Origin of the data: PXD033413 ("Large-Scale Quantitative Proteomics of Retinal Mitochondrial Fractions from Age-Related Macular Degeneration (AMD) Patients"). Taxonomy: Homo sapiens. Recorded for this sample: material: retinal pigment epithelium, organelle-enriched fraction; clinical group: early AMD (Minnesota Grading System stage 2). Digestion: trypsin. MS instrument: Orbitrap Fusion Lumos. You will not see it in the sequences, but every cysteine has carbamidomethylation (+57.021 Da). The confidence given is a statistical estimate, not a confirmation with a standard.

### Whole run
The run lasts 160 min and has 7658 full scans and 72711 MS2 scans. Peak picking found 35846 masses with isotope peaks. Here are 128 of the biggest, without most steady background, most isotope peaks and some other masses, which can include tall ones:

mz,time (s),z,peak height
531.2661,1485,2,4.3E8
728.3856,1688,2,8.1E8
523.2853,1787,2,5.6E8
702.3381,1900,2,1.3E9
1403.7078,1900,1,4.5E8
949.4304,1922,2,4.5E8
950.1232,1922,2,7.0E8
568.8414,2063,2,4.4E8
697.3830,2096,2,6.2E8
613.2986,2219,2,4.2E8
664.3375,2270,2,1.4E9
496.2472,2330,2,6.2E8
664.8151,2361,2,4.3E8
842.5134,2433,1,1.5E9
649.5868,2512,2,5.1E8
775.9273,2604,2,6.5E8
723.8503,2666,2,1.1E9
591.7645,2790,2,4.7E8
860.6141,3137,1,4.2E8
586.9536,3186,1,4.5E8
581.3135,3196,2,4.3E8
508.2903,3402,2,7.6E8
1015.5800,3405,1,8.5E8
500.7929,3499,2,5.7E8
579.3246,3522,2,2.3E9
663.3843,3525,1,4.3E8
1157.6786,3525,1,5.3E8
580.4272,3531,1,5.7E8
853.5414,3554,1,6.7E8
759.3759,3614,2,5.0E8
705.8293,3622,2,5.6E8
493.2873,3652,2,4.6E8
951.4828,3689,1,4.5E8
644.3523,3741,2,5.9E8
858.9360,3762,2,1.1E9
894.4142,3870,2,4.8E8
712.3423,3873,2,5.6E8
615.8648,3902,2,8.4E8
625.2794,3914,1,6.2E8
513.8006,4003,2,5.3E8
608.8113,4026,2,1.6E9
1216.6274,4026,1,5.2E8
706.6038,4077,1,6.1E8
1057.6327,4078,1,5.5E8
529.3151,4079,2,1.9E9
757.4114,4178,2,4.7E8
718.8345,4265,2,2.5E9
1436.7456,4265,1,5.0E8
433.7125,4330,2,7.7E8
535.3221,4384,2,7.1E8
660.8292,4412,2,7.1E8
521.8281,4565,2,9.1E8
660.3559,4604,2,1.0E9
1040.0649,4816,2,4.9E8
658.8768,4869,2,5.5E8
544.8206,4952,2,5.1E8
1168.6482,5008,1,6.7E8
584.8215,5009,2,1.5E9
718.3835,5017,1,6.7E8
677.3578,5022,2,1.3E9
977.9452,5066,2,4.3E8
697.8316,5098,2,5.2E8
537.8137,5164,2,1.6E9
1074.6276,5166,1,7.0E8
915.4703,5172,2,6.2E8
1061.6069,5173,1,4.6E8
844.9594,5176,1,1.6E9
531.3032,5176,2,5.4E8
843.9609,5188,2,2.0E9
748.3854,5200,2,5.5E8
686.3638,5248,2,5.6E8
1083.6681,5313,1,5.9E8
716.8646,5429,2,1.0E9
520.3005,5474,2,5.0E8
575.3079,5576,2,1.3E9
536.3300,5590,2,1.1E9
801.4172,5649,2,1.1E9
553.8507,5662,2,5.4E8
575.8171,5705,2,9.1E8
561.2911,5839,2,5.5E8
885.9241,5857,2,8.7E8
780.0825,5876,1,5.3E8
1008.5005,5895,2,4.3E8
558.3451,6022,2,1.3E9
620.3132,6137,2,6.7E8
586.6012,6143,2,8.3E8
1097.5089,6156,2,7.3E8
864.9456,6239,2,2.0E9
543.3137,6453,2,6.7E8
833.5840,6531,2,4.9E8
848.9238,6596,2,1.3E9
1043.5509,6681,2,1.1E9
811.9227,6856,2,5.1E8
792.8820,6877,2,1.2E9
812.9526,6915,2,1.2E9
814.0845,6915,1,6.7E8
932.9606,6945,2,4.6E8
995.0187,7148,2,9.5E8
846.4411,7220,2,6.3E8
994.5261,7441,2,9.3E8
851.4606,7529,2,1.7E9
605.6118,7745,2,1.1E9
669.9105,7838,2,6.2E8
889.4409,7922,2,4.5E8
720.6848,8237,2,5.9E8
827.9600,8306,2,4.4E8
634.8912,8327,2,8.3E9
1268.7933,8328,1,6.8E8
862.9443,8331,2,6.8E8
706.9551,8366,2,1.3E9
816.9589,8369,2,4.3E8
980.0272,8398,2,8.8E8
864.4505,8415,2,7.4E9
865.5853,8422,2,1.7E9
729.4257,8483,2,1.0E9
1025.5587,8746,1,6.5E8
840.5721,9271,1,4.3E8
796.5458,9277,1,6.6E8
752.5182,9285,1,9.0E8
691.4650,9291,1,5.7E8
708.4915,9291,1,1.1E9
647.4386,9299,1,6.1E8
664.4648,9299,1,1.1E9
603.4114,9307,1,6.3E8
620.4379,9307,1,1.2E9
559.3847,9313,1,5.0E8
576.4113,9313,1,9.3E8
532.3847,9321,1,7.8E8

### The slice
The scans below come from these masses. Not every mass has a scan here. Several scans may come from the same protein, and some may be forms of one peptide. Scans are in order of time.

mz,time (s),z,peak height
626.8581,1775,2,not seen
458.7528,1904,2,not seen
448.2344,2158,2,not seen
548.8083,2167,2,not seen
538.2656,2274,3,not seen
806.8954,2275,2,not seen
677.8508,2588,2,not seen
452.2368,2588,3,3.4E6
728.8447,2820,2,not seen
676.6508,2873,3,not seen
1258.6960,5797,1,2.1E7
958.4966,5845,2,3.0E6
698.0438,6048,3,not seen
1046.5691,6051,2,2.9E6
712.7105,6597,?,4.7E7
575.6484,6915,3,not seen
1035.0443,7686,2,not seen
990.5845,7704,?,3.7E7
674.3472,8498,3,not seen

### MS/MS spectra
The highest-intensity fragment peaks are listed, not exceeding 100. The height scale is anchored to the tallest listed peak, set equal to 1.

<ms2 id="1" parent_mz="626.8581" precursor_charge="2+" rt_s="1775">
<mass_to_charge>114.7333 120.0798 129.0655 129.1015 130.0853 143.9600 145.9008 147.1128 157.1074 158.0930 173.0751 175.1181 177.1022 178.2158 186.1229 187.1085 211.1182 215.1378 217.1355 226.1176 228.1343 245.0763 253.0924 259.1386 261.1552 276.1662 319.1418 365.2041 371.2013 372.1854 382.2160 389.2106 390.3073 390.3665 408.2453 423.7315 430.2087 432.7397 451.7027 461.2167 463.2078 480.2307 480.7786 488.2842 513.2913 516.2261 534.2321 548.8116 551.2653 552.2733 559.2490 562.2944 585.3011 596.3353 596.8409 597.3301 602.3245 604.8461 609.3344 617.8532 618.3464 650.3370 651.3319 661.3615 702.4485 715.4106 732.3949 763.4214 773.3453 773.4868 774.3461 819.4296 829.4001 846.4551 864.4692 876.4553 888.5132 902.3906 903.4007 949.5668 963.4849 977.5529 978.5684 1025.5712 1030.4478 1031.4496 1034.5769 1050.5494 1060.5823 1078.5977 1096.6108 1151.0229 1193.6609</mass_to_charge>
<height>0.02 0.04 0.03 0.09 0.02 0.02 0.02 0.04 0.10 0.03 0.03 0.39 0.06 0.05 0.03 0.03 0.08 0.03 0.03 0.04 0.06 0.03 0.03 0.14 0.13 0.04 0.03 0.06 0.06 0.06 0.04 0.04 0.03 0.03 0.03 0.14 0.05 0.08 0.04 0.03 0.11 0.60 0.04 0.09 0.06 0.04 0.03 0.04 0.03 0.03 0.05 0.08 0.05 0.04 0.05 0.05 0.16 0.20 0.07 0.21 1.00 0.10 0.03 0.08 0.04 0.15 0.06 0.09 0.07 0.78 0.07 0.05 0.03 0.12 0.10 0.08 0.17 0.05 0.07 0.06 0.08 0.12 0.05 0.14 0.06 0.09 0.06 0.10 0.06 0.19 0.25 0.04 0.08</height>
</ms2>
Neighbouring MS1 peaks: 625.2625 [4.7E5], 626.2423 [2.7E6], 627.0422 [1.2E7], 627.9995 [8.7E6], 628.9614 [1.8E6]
Interpreted peaks:
y1 +R 175.12
y2 +T 276.17
y6 702.45
y7 +A 773.49
y8 +D 888.51
y9 +H 1025.57
y9++ 513.29
y10 +A 1096.61
y10++ 548.81
b3 +RAH 365.20
b4 +D 480.23
b5 +A 551.27
b6 +V 650.34
b7 +L 763.42
b7++ 382.22
b8 +T 864.47
b8++ 432.74
b9 +L 977.55
b10 +T 1078.60
y1-H2O 157.11
y1-NH3 158.09
y2-NH3 259.14
b2-NH3 211.12
b4-NH3 463.21
b8-H2O 846.46
b8-H2O++ 423.73
b10-H2O 1060.58
precursor-H2O++ 617.85
precursor-NH3++ 618.35
internal-LT 215.14
internal-HD 253.09
Putative peptide: RAHDAVLTLTR
Probability correct: 99%
Lower-ranked matches: -

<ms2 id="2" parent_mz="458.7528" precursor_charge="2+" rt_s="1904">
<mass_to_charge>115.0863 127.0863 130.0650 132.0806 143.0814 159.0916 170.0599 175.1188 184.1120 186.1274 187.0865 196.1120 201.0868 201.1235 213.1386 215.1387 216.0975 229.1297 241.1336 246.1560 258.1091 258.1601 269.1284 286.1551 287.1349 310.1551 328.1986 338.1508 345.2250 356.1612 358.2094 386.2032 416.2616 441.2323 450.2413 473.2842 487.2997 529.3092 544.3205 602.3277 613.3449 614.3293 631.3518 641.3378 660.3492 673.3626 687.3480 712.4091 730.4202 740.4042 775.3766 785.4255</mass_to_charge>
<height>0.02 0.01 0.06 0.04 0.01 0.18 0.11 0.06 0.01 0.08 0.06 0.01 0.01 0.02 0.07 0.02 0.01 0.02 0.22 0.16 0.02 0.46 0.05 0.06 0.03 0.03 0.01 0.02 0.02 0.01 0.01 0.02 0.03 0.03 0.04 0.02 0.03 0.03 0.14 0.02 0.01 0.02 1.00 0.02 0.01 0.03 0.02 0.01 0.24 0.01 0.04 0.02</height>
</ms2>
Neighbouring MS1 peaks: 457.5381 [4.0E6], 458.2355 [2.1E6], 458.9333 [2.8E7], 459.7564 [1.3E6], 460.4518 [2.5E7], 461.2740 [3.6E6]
Interpreted peaks:
y1 +R 175.12
y2 +A 246.16
y3 +V 345.23
y4 +A 416.26
y5 +A 487.30
y6 +G 544.32
y7 +S 631.35
y8 +V 730.42
b2 +WV 286.16
y2-NH3 229.13
y3-NH3 328.20
y7-H2O 613.34
y7-NH3 614.33
y8-H2O 712.41
a2 258.16
precursor-NH3++ 450.24
internal-SGA 216.10
internal-SGAA 287.13
immonium W 159.09
Putative peptide: WVSGAAVAR
Probability correct: 99%
Lower-ranked matches: -
Likely interfering peptide: AADMLSGPR [z=2] - b2 143.08, b3 258.11, y5 529.31, y6 660.35, y7 775.38

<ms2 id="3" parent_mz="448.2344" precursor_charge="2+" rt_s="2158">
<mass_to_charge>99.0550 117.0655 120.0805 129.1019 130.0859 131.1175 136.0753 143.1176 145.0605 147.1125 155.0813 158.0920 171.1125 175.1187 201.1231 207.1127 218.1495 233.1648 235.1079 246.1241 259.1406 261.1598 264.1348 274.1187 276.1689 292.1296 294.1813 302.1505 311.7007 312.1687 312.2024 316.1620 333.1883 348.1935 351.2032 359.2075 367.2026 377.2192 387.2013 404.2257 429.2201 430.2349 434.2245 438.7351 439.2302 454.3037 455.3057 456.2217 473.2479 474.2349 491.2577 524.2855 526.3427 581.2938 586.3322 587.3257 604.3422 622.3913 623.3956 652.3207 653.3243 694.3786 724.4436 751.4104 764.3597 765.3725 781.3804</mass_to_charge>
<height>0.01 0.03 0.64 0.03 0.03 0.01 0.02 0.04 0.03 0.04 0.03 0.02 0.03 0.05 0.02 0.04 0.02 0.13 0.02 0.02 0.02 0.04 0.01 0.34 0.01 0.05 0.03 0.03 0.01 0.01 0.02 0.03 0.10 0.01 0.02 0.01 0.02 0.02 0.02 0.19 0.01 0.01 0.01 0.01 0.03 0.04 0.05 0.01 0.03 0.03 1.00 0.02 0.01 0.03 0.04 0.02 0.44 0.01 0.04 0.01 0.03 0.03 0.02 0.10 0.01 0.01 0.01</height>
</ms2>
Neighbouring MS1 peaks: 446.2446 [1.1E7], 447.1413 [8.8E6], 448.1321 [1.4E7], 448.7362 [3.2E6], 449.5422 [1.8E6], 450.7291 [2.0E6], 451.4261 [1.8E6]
Interpreted peaks:
y1 +R 175.12
y2 +T 276.17
y3 +G 333.19
y4 +A 404.23
y5 +S 491.26
y6 +L 604.34
y7 +F 751.41
b2 +GS 145.06
b3 +F 292.13
y1-NH3 158.09
y2-NH3 259.14
y3-NH3 316.16
y5-H2O 473.25
y6-H2O 586.33
y7-H2O++ 367.20
b3-H2O 274.12
b4-H2O 387.20
b5-H2O 474.23
a2 117.07
a3 264.13
precursor-H2O++ 439.23
internal-LS 201.12
internal-SF-CO 207.11
internal-FL-CO 233.16
internal-SF 235.11
internal-FL 261.16
internal-SFL 348.19
immonium F 120.08
Putative peptide: GSFLSAGTR
Probability correct: 99%
Lower-ranked matches: -

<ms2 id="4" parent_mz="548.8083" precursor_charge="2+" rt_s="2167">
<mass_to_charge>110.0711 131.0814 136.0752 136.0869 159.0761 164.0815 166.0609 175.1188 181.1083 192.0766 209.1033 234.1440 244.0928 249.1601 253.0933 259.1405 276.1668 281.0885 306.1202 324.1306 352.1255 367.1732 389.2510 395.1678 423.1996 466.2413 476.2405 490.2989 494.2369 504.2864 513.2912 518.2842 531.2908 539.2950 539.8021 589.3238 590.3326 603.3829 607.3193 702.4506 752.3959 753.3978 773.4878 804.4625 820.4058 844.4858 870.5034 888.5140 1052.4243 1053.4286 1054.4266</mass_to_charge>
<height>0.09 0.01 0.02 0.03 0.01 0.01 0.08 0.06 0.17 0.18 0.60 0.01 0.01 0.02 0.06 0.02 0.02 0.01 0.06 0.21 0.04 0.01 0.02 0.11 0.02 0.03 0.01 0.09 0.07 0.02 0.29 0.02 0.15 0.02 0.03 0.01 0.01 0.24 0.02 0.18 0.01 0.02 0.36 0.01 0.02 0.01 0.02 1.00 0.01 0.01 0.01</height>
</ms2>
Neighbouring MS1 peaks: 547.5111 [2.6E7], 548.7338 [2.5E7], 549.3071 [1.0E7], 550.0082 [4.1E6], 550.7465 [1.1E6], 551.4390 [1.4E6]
Against scan 1, this peptide measures about 156.10 Da lighter. Recurring here: that scan's y1, y2, y6, y7, y8 and y9++. Shifted by that mass: scan 1's b3 to 209.10 (b2 here), b4 to 324.13 (b3 here), b5 to 395.17 (b4 here), b6 to 494.24 (b5 here), b7 to 607.32 (b6 here).
Interpreted peaks:
y1 +R 175.12
y2 +T 276.17
y3 +L 389.25
y4 +T 490.30
y5 +L 603.38
y6 +V 702.45
y7 +A 773.49
y8 +D 888.51
y9++ +H 513.29
b2 +AH 209.10
b3 +D 324.13
b4 +A 395.17
b5 +V 494.24
b6 +L 607.32
y2-NH3 259.14
y8-H2O 870.50
y9-H2O++ 504.29
b3-H2O 306.12
a2 181.11
a4 367.17
a5 466.24
precursor-H2O++ 539.80
internal-HD 253.09
internal-HDAV 423.20
immonium H 110.07
Putative peptide: AHDAVLTLTR
Probability correct: 99%
Lower-ranked matches: -

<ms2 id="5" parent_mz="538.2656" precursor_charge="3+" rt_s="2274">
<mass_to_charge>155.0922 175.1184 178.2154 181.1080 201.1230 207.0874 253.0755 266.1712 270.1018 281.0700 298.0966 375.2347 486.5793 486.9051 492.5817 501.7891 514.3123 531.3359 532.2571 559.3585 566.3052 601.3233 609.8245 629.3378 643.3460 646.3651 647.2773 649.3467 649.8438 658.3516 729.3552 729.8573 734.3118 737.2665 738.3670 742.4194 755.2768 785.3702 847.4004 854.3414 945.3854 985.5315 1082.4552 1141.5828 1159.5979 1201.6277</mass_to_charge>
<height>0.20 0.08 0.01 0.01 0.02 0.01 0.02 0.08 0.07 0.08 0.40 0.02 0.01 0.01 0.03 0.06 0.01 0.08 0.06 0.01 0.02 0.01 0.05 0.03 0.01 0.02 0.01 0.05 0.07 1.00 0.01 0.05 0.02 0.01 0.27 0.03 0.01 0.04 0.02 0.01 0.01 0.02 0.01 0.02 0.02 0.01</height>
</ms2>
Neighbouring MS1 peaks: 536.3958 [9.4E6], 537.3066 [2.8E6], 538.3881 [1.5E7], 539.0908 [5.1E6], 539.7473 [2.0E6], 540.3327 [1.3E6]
Interpreted peaks:
y1 +R 175.12
y4 +SLR 531.34
y4++ 266.17
y5 +D 646.37
y9++ 501.79
y10++ +E 566.31
y11++ +S 609.82
y12++ +P 658.35
y13++ +C 738.37
y13+++ 492.58
b2 +HC 298.10
b7 755.28
b8 +V 854.34
b10 +LD 1082.46
y4-NH3 514.31
y5-NH3 629.34
y6-NH3 742.42
y12-H2O++ 649.35
y12-NH3++ 649.84
y13-H2O++ 729.36
y13-NH3++ 729.86
b7-H2O 737.27
a2 270.10
precursor-H2O+++ 532.26
internal-SL 201.12
Putative peptide: HCPSEGSVLDSLRR
Probability correct: 99%
Lower-ranked matches: -

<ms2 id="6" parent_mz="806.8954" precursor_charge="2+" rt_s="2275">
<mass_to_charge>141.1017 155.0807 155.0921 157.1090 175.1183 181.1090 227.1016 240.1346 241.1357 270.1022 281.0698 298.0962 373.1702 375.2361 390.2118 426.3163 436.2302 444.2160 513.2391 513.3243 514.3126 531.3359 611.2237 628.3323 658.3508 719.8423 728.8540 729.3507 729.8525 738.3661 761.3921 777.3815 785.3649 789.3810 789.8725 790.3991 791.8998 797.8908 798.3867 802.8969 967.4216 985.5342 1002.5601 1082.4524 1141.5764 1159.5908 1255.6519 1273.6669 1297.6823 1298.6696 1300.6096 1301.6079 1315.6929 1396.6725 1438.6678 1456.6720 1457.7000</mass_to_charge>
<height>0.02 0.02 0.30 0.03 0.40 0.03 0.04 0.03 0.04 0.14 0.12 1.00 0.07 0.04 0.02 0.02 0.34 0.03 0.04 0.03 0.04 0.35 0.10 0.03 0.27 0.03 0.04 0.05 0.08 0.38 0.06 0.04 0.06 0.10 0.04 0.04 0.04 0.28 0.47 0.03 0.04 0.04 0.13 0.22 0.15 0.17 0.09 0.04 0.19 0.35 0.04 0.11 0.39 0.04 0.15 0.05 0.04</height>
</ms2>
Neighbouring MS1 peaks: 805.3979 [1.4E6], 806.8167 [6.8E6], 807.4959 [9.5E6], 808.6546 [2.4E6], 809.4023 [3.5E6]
The same neutral mass as scan 5, at another charge and at about the same time. Recurring here: scan 5's b2, b10, y1, y4, y12++ and y13++.
Interpreted peaks:
y1 +R 175.12
y4 +SLR 531.34
y9 1002.56
y12 +PSE 1315.69
y12++ 658.35
y13++ +C 738.37
b2 +HC 298.10
b5 +PSE 611.22
b9 967.42
b10 +D 1082.45
b13 +SLR 1438.67
b13++ 719.84
y1-H2O 157.11
y4-H2O 513.32
y4-NH3 514.31
y9-NH3 985.53
y12-H2O 1297.68
y12-NH3 1298.67
y13-H2O 1457.70
y13-NH3++ 729.85
a2 270.10
precursor-H2O++ 797.89
precursor-NH3++ 798.39
internal-EGSV 373.17
Putative peptide: HCPSEGSVLDSLRR
Probability correct: 90%
Lower-ranked matches: -

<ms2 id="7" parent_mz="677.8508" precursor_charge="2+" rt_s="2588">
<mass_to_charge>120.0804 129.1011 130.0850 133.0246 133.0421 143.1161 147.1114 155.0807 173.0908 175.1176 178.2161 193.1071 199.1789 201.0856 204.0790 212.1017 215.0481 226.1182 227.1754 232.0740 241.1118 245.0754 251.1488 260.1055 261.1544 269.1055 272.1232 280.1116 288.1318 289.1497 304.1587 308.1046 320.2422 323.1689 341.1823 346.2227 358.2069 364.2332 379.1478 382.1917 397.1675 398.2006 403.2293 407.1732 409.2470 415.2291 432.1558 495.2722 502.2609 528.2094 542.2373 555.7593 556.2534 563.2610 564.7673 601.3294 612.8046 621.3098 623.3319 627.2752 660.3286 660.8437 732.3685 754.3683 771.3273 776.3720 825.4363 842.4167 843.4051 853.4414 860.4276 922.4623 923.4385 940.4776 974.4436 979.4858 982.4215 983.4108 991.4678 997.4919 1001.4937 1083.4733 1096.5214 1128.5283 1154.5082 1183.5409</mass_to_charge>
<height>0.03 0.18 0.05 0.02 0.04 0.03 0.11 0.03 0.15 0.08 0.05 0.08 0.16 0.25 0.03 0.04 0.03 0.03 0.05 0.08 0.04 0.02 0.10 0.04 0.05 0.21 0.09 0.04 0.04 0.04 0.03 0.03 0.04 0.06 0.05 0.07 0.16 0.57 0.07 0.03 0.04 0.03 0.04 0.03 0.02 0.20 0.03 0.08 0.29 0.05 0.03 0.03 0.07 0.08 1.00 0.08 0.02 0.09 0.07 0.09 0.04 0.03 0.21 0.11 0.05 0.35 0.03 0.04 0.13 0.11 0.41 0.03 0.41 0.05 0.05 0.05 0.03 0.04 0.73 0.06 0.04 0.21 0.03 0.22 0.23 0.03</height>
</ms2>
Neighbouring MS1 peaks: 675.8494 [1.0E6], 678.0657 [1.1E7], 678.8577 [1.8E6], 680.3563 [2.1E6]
Interpreted peaks:
y1 +K 147.11
y2 +N 261.15
y3 +P 358.21
y4 +G 415.23
y5 +S 502.26
y6 +V 601.33
y7 +M 732.37
y8 +Q 860.43
y9 +M 991.47
y10 +H 1128.53
y10++ 564.77
y11++ +L 621.31
b2 +LL 227.18
b3 +H 364.23
b4 +M 495.27
b5 +Q 623.33
b6 +M 754.37
b7 +V 853.44
b8 +S 940.48
b9 +G 997.49
y1-H2O 129.10
y1-NH3 130.09
y3-NH3 341.18
y4-NH3 398.20
y8-H2O 842.42
y8-NH3 843.41
y9-NH3 974.44
y10-H2O++ 555.76
y10-NH3++ 556.25
b3-H2O 346.22
b8-H2O 922.46
b8-NH3 923.44
b9-H2O 979.49
a2 199.18
internal-GP 155.08
internal-PN 212.10
internal-HM-CO 241.11
internal-LH 251.15
internal-MQ 260.11
internal-HM 269.11
internal-LHM 382.19
internal-HMQ 397.17
Putative peptide: LLHMQMVSGPNK
Probability correct: 99%
Lower-ranked matches: -
Likely interfering peptide: AEACFVNCVER [z=2] - y1 175.12, b2 201.09, b3 272.12, y2 304.16, y3 403.23, b4 432.16, y4 563.26, y6 776.37, y8 1083.47, y9 1154.51

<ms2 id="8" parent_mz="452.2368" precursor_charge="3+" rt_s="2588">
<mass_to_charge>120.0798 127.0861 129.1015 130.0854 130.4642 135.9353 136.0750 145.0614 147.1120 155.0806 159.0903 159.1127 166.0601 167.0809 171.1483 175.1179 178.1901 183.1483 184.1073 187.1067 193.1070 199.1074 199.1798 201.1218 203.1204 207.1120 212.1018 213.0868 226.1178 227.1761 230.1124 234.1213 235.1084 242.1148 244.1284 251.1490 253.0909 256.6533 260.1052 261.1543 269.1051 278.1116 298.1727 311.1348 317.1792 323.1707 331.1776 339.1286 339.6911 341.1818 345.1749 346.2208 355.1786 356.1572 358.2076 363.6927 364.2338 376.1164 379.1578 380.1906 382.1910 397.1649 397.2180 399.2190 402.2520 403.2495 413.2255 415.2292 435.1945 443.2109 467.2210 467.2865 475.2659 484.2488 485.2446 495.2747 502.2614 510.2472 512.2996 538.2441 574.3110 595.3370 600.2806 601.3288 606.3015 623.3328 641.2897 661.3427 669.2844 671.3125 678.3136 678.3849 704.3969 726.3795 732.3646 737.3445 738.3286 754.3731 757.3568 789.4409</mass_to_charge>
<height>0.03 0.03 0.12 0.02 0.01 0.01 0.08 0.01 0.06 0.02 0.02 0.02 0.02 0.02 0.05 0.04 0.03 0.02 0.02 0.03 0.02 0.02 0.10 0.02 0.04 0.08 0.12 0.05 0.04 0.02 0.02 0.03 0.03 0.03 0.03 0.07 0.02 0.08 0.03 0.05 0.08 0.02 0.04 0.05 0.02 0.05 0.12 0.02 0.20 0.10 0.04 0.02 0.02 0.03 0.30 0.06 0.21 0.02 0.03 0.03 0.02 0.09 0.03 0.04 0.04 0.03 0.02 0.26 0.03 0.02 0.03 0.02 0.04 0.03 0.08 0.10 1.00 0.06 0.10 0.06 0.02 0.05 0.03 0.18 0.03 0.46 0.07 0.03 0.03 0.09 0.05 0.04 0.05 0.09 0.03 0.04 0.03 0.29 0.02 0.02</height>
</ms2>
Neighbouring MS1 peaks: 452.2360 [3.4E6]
Same neutral mass as scan 7, in a different charge state and at about the same time. Shared peaks include scan 7's b6, y1, y2, y3, y4, y5, y6 and y7.
Interpreted peaks:
y1 +K 147.11
y2 +N 261.15
y3 +P 358.21
y4 +G 415.23
y5 +S 502.26
y6 +V 601.33
y7 +M 732.36
b2 +LL 227.18
b3 +H 364.23
b4 +M 495.27
b5 +Q 623.33
b6 +M 754.37
y1-H2O 129.10
y1-NH3 130.09
y2-NH3 244.13
y3-NH3 341.18
y4-H2O 397.22
y5-H2O 484.25
b3-H2O 346.22
b5-NH3 606.30
b6-NH3 737.34
a2 199.18
a5 595.34
a6 726.38
internal-GP-CO 127.09
internal-SG 145.06
internal-GP 155.08
internal-VS-CO 159.11
internal-PN-CO 184.11
internal-VS 187.11
internal-PN 212.10
internal-SGP 242.11
internal-LH 251.15
internal-MQ 260.11
internal-HM 269.11
internal-SGPN 356.16
internal-LHM 382.19
internal-HMQ 397.16
internal-LHMQ 510.25
Putative peptide: LLHMQMVSGPNK
Probability correct: 99%
Lower-ranked matches: -

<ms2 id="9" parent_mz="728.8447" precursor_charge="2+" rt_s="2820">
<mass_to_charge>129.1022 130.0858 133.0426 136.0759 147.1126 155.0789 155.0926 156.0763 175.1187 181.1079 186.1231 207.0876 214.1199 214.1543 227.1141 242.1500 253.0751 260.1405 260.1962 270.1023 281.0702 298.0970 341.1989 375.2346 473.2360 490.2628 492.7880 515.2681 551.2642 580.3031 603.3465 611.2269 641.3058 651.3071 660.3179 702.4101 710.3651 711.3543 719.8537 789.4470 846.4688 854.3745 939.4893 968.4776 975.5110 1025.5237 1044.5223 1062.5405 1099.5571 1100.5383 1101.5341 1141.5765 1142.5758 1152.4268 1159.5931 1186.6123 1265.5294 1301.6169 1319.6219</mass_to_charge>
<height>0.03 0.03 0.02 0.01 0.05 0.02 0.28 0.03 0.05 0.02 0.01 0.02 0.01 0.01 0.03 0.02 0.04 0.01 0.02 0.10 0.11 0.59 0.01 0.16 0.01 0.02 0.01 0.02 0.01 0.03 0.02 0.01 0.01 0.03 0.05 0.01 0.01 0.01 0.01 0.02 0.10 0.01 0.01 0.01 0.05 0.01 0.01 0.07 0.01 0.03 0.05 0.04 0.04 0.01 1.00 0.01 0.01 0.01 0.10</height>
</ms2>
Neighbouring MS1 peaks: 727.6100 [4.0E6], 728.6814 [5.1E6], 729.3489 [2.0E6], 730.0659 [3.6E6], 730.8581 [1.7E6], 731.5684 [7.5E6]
Against scan 5, the neutral mass is about 156.10 Da lighter. Shared peaks include scan 5's b2 and y1. Moved by the same mass, divided by the ion's charge: that scan's y4 to 375.23 (y3 here), y5 to 490.26 (y4 here), y12++ to 580.30 (y11++ here), y13++ to 660.32 (y12++ here).
Interpreted peaks:
y1 +R 175.12
y3 +SL 375.23
y4 +D 490.26
y5 +L 603.35
y6 +V 702.41
y7 +S 789.45
y8 +G 846.47
y9 +E 975.51
y10 +S 1062.54
y11 +P 1159.59
y11++ 580.30
y12 +C 1319.62
y12++ 660.32
b2 +HC 298.10
b5 +PSE 611.23
y4-NH3 473.24
y10-H2O 1044.52
y11-H2O 1141.58
y11-NH3 1142.58
y12-H2O 1301.62
y12-H2O++ 651.31
a2 270.10
immonium C(cam) 133.04
Putative peptide: HCPSEGSVLDSLR
Probability correct: 99%
Lower-ranked matches: -

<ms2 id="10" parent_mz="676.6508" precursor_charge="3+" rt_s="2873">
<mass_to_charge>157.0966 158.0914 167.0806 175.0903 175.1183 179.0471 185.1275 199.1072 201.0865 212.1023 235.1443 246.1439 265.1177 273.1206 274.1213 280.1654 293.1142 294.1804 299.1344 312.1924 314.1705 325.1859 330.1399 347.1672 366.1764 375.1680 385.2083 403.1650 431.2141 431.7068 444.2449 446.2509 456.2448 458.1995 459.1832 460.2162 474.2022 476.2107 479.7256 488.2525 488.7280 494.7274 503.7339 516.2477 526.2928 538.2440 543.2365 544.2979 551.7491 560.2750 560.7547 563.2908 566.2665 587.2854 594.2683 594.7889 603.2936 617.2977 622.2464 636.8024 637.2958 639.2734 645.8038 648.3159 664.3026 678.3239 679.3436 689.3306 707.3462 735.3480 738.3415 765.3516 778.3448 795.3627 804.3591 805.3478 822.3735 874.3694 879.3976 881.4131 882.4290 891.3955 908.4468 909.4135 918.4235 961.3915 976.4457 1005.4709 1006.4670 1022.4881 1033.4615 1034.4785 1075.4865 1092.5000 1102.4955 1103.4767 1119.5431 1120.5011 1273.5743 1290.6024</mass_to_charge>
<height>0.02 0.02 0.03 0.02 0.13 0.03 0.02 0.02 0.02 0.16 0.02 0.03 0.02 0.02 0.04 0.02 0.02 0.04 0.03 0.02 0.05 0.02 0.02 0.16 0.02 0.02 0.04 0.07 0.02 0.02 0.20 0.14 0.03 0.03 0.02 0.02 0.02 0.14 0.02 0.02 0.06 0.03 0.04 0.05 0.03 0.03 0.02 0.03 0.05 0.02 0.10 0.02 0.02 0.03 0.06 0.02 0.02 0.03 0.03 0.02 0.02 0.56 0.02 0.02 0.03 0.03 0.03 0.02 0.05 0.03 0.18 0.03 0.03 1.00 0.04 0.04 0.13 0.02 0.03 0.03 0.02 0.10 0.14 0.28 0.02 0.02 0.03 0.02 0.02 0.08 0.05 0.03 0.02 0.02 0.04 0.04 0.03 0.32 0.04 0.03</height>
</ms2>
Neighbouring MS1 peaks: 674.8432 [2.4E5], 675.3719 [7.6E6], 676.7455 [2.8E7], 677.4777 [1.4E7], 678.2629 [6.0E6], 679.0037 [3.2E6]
Interpreted peaks:
y1 +R 175.12
y3 +GD 347.17
y4 +E 476.21
y5 +Y 639.27
y6 +V 738.34
y7 +G 795.36
y8 +I 908.45
y9 +N 1022.49
y10 +P 1119.54
y10++ 560.28
b6 594.27
b7 +L 707.35
b8 +D 822.37
b9 +S 909.41
b10 +P 1006.47
b10++ 503.73
b11 +N 1120.50
b11++ 560.75
b12++ +I 617.30
b13 +G 1290.60
b13++ 645.80
y1-NH3 158.09
y2-NH3 273.12
y3-NH3 330.14
y4-H2O 458.20
y4-NH3 459.18
y5-NH3 622.25
y9-NH3 1005.47
y11-H2O++ 594.79
b7-H2O 689.33
b8-H2O 804.36
b8-NH3 805.35
b9-H2O 891.40
b10-H2O++ 494.73
b11-H2O 1102.50
b11-NH3 1103.48
b11-H2O++ 551.75
b13-NH3 1273.57
b13-H2O++ 636.80
b13-NH3++ 637.30
a6 566.27
a9 881.41
a11 1092.50
internal-GV 157.10
internal-PN 212.10
internal-YE-CO 265.12
internal-YE 293.11
internal-SPN 299.13
internal-PNI 325.19
internal-HLD 366.18
internal-PSQHL 563.29
internal-PSQHLD 678.32
Putative peptide: SGPSQHLDSPNIGVYEGDR
Probability correct: 99%
Lower-ranked matches: -

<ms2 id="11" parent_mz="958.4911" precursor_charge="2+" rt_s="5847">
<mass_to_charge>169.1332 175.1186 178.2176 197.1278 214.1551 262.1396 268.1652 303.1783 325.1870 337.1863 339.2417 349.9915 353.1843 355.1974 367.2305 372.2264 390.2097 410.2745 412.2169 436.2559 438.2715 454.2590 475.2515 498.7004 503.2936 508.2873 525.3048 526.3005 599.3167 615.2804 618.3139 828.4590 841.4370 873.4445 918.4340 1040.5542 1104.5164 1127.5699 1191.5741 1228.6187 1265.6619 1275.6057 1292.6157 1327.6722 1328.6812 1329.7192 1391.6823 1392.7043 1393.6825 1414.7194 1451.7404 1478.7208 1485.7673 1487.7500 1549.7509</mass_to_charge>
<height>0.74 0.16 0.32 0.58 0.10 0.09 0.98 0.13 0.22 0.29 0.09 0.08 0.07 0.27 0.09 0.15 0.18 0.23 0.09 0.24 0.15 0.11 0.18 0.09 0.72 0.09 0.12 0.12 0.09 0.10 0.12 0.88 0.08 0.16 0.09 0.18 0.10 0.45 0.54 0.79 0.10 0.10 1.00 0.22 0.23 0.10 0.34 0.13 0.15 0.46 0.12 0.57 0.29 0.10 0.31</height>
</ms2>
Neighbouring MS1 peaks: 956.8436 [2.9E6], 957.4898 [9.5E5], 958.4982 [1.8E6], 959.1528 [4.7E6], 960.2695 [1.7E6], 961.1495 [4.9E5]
Interpreted peaks:
y1 +R 175.12
y3 +GA 303.18
y4 +S 390.21
y5 +L 503.29
y6 +D 618.31
y8 +PL 828.46
y11 +SM(ox)E 1191.57
y12 +T 1292.62
y13 +V 1391.68
y14 +S 1478.72
y15 +A 1549.75
y17++ +PV 873.44
b3 +GLP 268.17
b4 +V 367.23
b5 +A 438.27
b6 +S 525.30
y11-CH4SO 1127.57
y12-CH4SO 1228.62
y12-NH3 1275.61
y14-CH4SO 1414.72
y17-CH4SO++ 841.44
a4 339.24
a5 410.27
internal-PV-CO 169.13
internal-PV 197.13
internal-PVAS 355.20
Putative peptide: GLPVASVTSM(ox)EPLDLSGAR
Probability correct: 99%
Lower-ranked matches: -

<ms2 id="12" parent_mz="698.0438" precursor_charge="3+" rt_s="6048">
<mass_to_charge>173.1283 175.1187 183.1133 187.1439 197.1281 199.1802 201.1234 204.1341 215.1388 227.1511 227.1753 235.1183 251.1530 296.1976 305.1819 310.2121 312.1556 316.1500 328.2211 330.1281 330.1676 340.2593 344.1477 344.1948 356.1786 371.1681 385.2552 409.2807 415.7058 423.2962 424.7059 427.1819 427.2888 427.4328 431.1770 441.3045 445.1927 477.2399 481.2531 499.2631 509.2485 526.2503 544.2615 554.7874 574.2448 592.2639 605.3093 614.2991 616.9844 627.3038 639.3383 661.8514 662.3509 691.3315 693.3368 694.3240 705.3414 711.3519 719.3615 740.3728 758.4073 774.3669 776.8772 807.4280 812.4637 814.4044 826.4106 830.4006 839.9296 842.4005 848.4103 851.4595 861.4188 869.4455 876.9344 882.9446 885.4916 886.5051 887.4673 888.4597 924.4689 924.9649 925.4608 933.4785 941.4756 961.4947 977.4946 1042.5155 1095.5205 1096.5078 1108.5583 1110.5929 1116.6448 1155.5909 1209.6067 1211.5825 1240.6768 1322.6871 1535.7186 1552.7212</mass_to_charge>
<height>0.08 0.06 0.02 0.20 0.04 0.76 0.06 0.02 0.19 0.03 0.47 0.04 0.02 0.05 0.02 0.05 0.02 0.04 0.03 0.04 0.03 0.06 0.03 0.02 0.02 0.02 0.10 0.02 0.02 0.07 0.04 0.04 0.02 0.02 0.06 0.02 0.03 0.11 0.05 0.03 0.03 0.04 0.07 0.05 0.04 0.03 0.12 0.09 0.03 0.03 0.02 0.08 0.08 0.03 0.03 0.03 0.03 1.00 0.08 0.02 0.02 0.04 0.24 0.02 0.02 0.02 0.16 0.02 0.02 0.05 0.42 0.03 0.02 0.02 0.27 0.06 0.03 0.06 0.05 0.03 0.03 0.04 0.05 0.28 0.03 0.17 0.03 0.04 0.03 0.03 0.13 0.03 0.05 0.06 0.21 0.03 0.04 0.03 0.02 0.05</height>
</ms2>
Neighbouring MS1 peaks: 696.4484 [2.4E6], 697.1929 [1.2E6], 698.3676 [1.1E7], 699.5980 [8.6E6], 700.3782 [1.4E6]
Interpreted peaks:
y1 +R 175.12
y5 477.24
y6 +H 614.30
y7 +P 711.35
y7++ 356.18
y8 +H 848.41
y8++ 424.71
y9 +L 961.49
y9++ 481.25
y10 +F 1108.56
y10++ 554.79
y11 +T 1209.61
y11++ 605.31
y12 +I 1322.69
y12++ 661.85
y13++ +D 719.36
y14++ +D 776.88
y15++ +V 826.41
y16++ +T 876.93
y17++ +L 933.48
b2 +II 227.18
b3 +L 340.26
b4 +T 441.30
y7-H2O 693.34
y7-NH3 694.32
y8-H2O 830.40
y8-H2O++ 415.71
y14-NH3 1535.72
y17-H2O++ 924.47
y17-NH3++ 924.96
b4-H2O 423.30
a2 199.18
internal-TV-CO 173.13
internal-TV-H2O 183.11
internal-LT-CO 187.14
internal-LT-H2O 197.13
internal-TV 201.12
internal-LT 215.14
internal-HP 235.12
internal-ILT-H2O 310.21
internal-DIT-H2O 312.16
internal-TVD 316.15
internal-ILT 328.22
internal-VDD 330.13
internal-DIT 330.17
internal-ILTV 427.29
internal-TVDD 431.18
internal-DDIT 445.19
internal-TFLH 499.26
y12++ 13C 662.35
y17-NH3++ 13C 925.46
Putative peptide: IILTVDDITFLHPHGGTSR
Probability correct: 99%
Lower-ranked matches: -

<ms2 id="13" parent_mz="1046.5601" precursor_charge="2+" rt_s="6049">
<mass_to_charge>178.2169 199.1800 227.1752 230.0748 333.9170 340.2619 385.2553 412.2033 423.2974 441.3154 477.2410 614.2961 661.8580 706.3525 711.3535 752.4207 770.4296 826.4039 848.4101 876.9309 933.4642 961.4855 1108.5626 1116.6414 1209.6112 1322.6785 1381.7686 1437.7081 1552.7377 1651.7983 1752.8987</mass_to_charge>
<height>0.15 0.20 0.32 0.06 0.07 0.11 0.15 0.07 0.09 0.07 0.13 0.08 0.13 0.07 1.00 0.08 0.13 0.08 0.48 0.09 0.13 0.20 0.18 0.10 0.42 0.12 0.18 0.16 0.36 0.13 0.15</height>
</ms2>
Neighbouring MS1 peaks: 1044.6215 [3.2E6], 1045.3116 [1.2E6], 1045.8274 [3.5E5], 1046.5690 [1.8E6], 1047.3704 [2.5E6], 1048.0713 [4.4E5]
Same neutral mass as scan 12, in a different charge state and at about the same time. Shared peaks include scan 12's y9, y10, y11, y12, y12++, y15++, y16++ and y17++.
Interpreted peaks:
y5 477.24
y6 +H 614.30
y7 +P 711.35
y8 +H 848.41
y9 +L 961.49
y10 +F 1108.56
y11 +T 1209.61
y12 +I 1322.68
y12++ 661.86
y13 +D 1437.71
y14 +D 1552.74
y15 +V 1651.80
y15++ 826.40
y16 +T 1752.90
y16++ 876.93
y17++ +L 933.46
b2 +II 227.18
b3 +L 340.26
b4 +T 441.32
b7 +VDD 770.43
b12 1381.77
b4-H2O 423.30
b7-H2O 752.42
a2 199.18
Putative peptide: IILTVDDITFLHPHGGTSR
Probability correct: 99%
Lower-ranked matches: -

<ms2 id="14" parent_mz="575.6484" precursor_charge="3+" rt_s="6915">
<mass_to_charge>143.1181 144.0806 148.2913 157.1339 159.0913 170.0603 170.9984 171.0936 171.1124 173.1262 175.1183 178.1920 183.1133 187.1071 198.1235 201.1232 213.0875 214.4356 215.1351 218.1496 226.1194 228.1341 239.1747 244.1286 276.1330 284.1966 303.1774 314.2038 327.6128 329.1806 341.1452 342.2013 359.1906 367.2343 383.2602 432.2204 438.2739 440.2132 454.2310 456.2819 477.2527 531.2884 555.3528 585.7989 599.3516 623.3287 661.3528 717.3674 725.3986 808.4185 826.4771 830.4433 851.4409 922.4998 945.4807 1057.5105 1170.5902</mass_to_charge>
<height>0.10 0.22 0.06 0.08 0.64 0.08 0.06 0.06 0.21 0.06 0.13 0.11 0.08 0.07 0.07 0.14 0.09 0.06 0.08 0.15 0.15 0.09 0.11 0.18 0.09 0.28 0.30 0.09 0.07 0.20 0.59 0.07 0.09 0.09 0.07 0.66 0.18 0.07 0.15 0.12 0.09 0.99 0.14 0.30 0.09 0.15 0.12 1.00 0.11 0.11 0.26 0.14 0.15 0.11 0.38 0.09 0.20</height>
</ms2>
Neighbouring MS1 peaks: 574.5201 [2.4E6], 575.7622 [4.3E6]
Interpreted peaks:
y1 +R 175.12
y3 +AG 303.18
y4 +E 432.22
y5 +V 531.29
y6 +W 717.37
y6++ 359.19
y7 +L 830.44
y8 +D 945.48
y10 +PQ 1170.59
y10++ 585.80
b2 +VA 171.11
b3 +L 284.20
b4 +V 383.26
b6 +TA 555.35
a2 143.12
internal-VT-H2O 183.11
internal-PQ-CO 198.12
internal-VT 201.12
internal-PQ 226.12
internal-PQD 341.15
internal-PQDL 454.23
immonium W 159.09
Putative peptide: VALVTAPQDLWVEAGR
Probability correct: 99%
Lower-ranked matches: -

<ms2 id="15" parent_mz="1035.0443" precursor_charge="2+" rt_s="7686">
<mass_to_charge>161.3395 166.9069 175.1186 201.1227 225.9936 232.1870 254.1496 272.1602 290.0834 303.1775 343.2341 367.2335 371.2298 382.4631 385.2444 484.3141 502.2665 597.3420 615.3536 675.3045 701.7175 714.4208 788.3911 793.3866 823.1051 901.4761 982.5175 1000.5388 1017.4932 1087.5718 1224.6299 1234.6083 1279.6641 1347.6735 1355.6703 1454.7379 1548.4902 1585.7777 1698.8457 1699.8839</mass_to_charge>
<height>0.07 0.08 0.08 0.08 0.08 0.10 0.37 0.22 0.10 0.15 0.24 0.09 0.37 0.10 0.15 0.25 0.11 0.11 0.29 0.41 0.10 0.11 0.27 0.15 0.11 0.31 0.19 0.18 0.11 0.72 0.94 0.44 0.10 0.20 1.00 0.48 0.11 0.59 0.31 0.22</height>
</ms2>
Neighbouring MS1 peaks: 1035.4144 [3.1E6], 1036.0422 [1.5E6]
Interpreted peaks:
y1 +R 175.12
y2 +Q 303.18
y6 675.30
y7 +L 788.39
y8 +L 901.48
y9 +V 1000.54
y10 +S 1087.57
y11 +H 1224.63
y12 +M 1355.67
y13 +V 1454.74
y14 +M 1585.78
y14++ 793.39
b2 +VT 201.12
b3 +A 272.16
b4 +V 371.23
b5 +I 484.31
b6 +M 615.35
b7 +V 714.42
b9 +MH 982.52
b3-H2O 254.15
b6-H2O 597.34
a4 343.23
internal-TAVI 385.24
Putative peptide: VTAVIMVMHSVLLGGEEQR
Probability correct: 99%
Lower-ranked matches: -

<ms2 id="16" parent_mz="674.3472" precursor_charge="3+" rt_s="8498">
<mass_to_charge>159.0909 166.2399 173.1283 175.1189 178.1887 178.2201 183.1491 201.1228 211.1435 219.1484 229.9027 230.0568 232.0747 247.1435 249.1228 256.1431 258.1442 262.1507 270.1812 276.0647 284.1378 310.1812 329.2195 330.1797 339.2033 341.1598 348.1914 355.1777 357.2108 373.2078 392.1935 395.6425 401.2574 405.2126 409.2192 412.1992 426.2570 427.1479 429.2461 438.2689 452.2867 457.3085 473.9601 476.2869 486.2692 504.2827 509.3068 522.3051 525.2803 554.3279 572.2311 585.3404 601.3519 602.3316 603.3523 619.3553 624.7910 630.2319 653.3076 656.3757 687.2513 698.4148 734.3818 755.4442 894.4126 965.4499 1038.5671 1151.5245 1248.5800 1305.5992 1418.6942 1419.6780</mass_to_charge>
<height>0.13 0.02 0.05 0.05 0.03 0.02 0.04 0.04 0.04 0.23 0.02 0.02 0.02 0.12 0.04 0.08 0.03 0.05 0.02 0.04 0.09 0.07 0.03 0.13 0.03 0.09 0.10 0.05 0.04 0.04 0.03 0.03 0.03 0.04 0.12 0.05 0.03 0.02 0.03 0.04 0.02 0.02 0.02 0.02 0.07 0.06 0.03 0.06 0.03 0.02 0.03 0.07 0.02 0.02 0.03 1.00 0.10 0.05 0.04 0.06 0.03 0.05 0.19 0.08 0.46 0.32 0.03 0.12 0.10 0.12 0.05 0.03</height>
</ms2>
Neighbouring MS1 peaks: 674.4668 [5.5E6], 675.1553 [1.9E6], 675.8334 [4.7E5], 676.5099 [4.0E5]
Interpreted peaks:
y1 +R 175.12
y2 +S 262.15
y3 +F 409.22
y4 +I 522.31
y5 +P 619.36
y5++ 310.18
y6 +D 734.38
y7 +C 894.41
y8 +A 965.45
y9 +W 1151.52
y10 +P 1248.58
y10++ 624.79
y11 +G 1305.60
y11++ 653.31
y12 +L 1418.69
b2 +VF 247.14
b3 +T 348.19
b5 +VG 504.28
b6 +V 603.35
y3-NH3 392.19
y5-NH3 602.33
b3-H2O 330.18
b4-H2O 429.25
b5-H2O 486.27
b6-H2O 585.34
b8-H2O 755.44
b10-H2O 1038.57
a2 219.15
a5 476.29
internal-TV-CO 173.13
internal-PI-CO 183.15
internal-TV 201.12
internal-PI 211.14
internal-AC 232.07
internal-FT 249.12
internal-PW-CO 256.14
internal-TVG 258.14
internal-GVL 270.18
internal-CD 276.06
internal-PW 284.14
internal-GPW 341.16
internal-PWA 355.18
internal-TVGV 357.21
internal-FTVG 405.21
internal-GPWA 412.20
internal-PWACD 630.23
immonium W 159.09
Putative peptide: VFTVGVLGPWACDPIFSR
Probability correct: 99%
Lower-ranked matches: -

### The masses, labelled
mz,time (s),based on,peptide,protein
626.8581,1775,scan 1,RAHDAVLTLTR,GUCY2D
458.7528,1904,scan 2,WVSGAAVAR,GUCY2D
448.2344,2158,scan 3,GSFLSAGTR,GUCY2D
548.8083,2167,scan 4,AHDAVLTLTR,GUCY2D
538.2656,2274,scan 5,HCPSEGSVLDSLRR,GUCY2D
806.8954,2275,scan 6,HCPSEGSVLDSLRR,GUCY2D
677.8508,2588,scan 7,LLHMQMVSGPNK,GUCY2D
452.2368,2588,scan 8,LLHMQMVSGPNK,GUCY2D
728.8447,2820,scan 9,HCPSEGSVLDSLR,GUCY2D
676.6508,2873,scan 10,SGPSQHLDSPNIGVYEGDR,GUCY2D
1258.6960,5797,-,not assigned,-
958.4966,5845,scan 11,GLPVASVTSM(ox)EPLDLSGAR,GUCY2D
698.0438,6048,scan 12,IILTVDDITFLHPHGGTSR,GUCY2D
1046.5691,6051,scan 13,IILTVDDITFLHPHGGTSR,GUCY2D
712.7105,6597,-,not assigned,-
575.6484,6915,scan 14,VALVTAPQDLWVEAGR,GUCY2D
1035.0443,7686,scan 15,VTAVIMVMHSVLLGGEEQR,GUCY2D
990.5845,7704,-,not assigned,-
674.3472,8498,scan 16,VFTVGVLGPWACDPIFSR,GUCY2D

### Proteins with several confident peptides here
- Scans 1, 2, 3, 4, 5, 6, 7, 8, 9, 10, 11, 12, 13, 14, 15 and 16: 13 peptides of Retinal guanylyl cyclase 1 (GUCY2D, Q02846). These scans cover residues 53-70, 184-199, 209-227, 239-257, 303-327, 372-380, 425-433, 491-521 and 541-559 of its 1103 residues.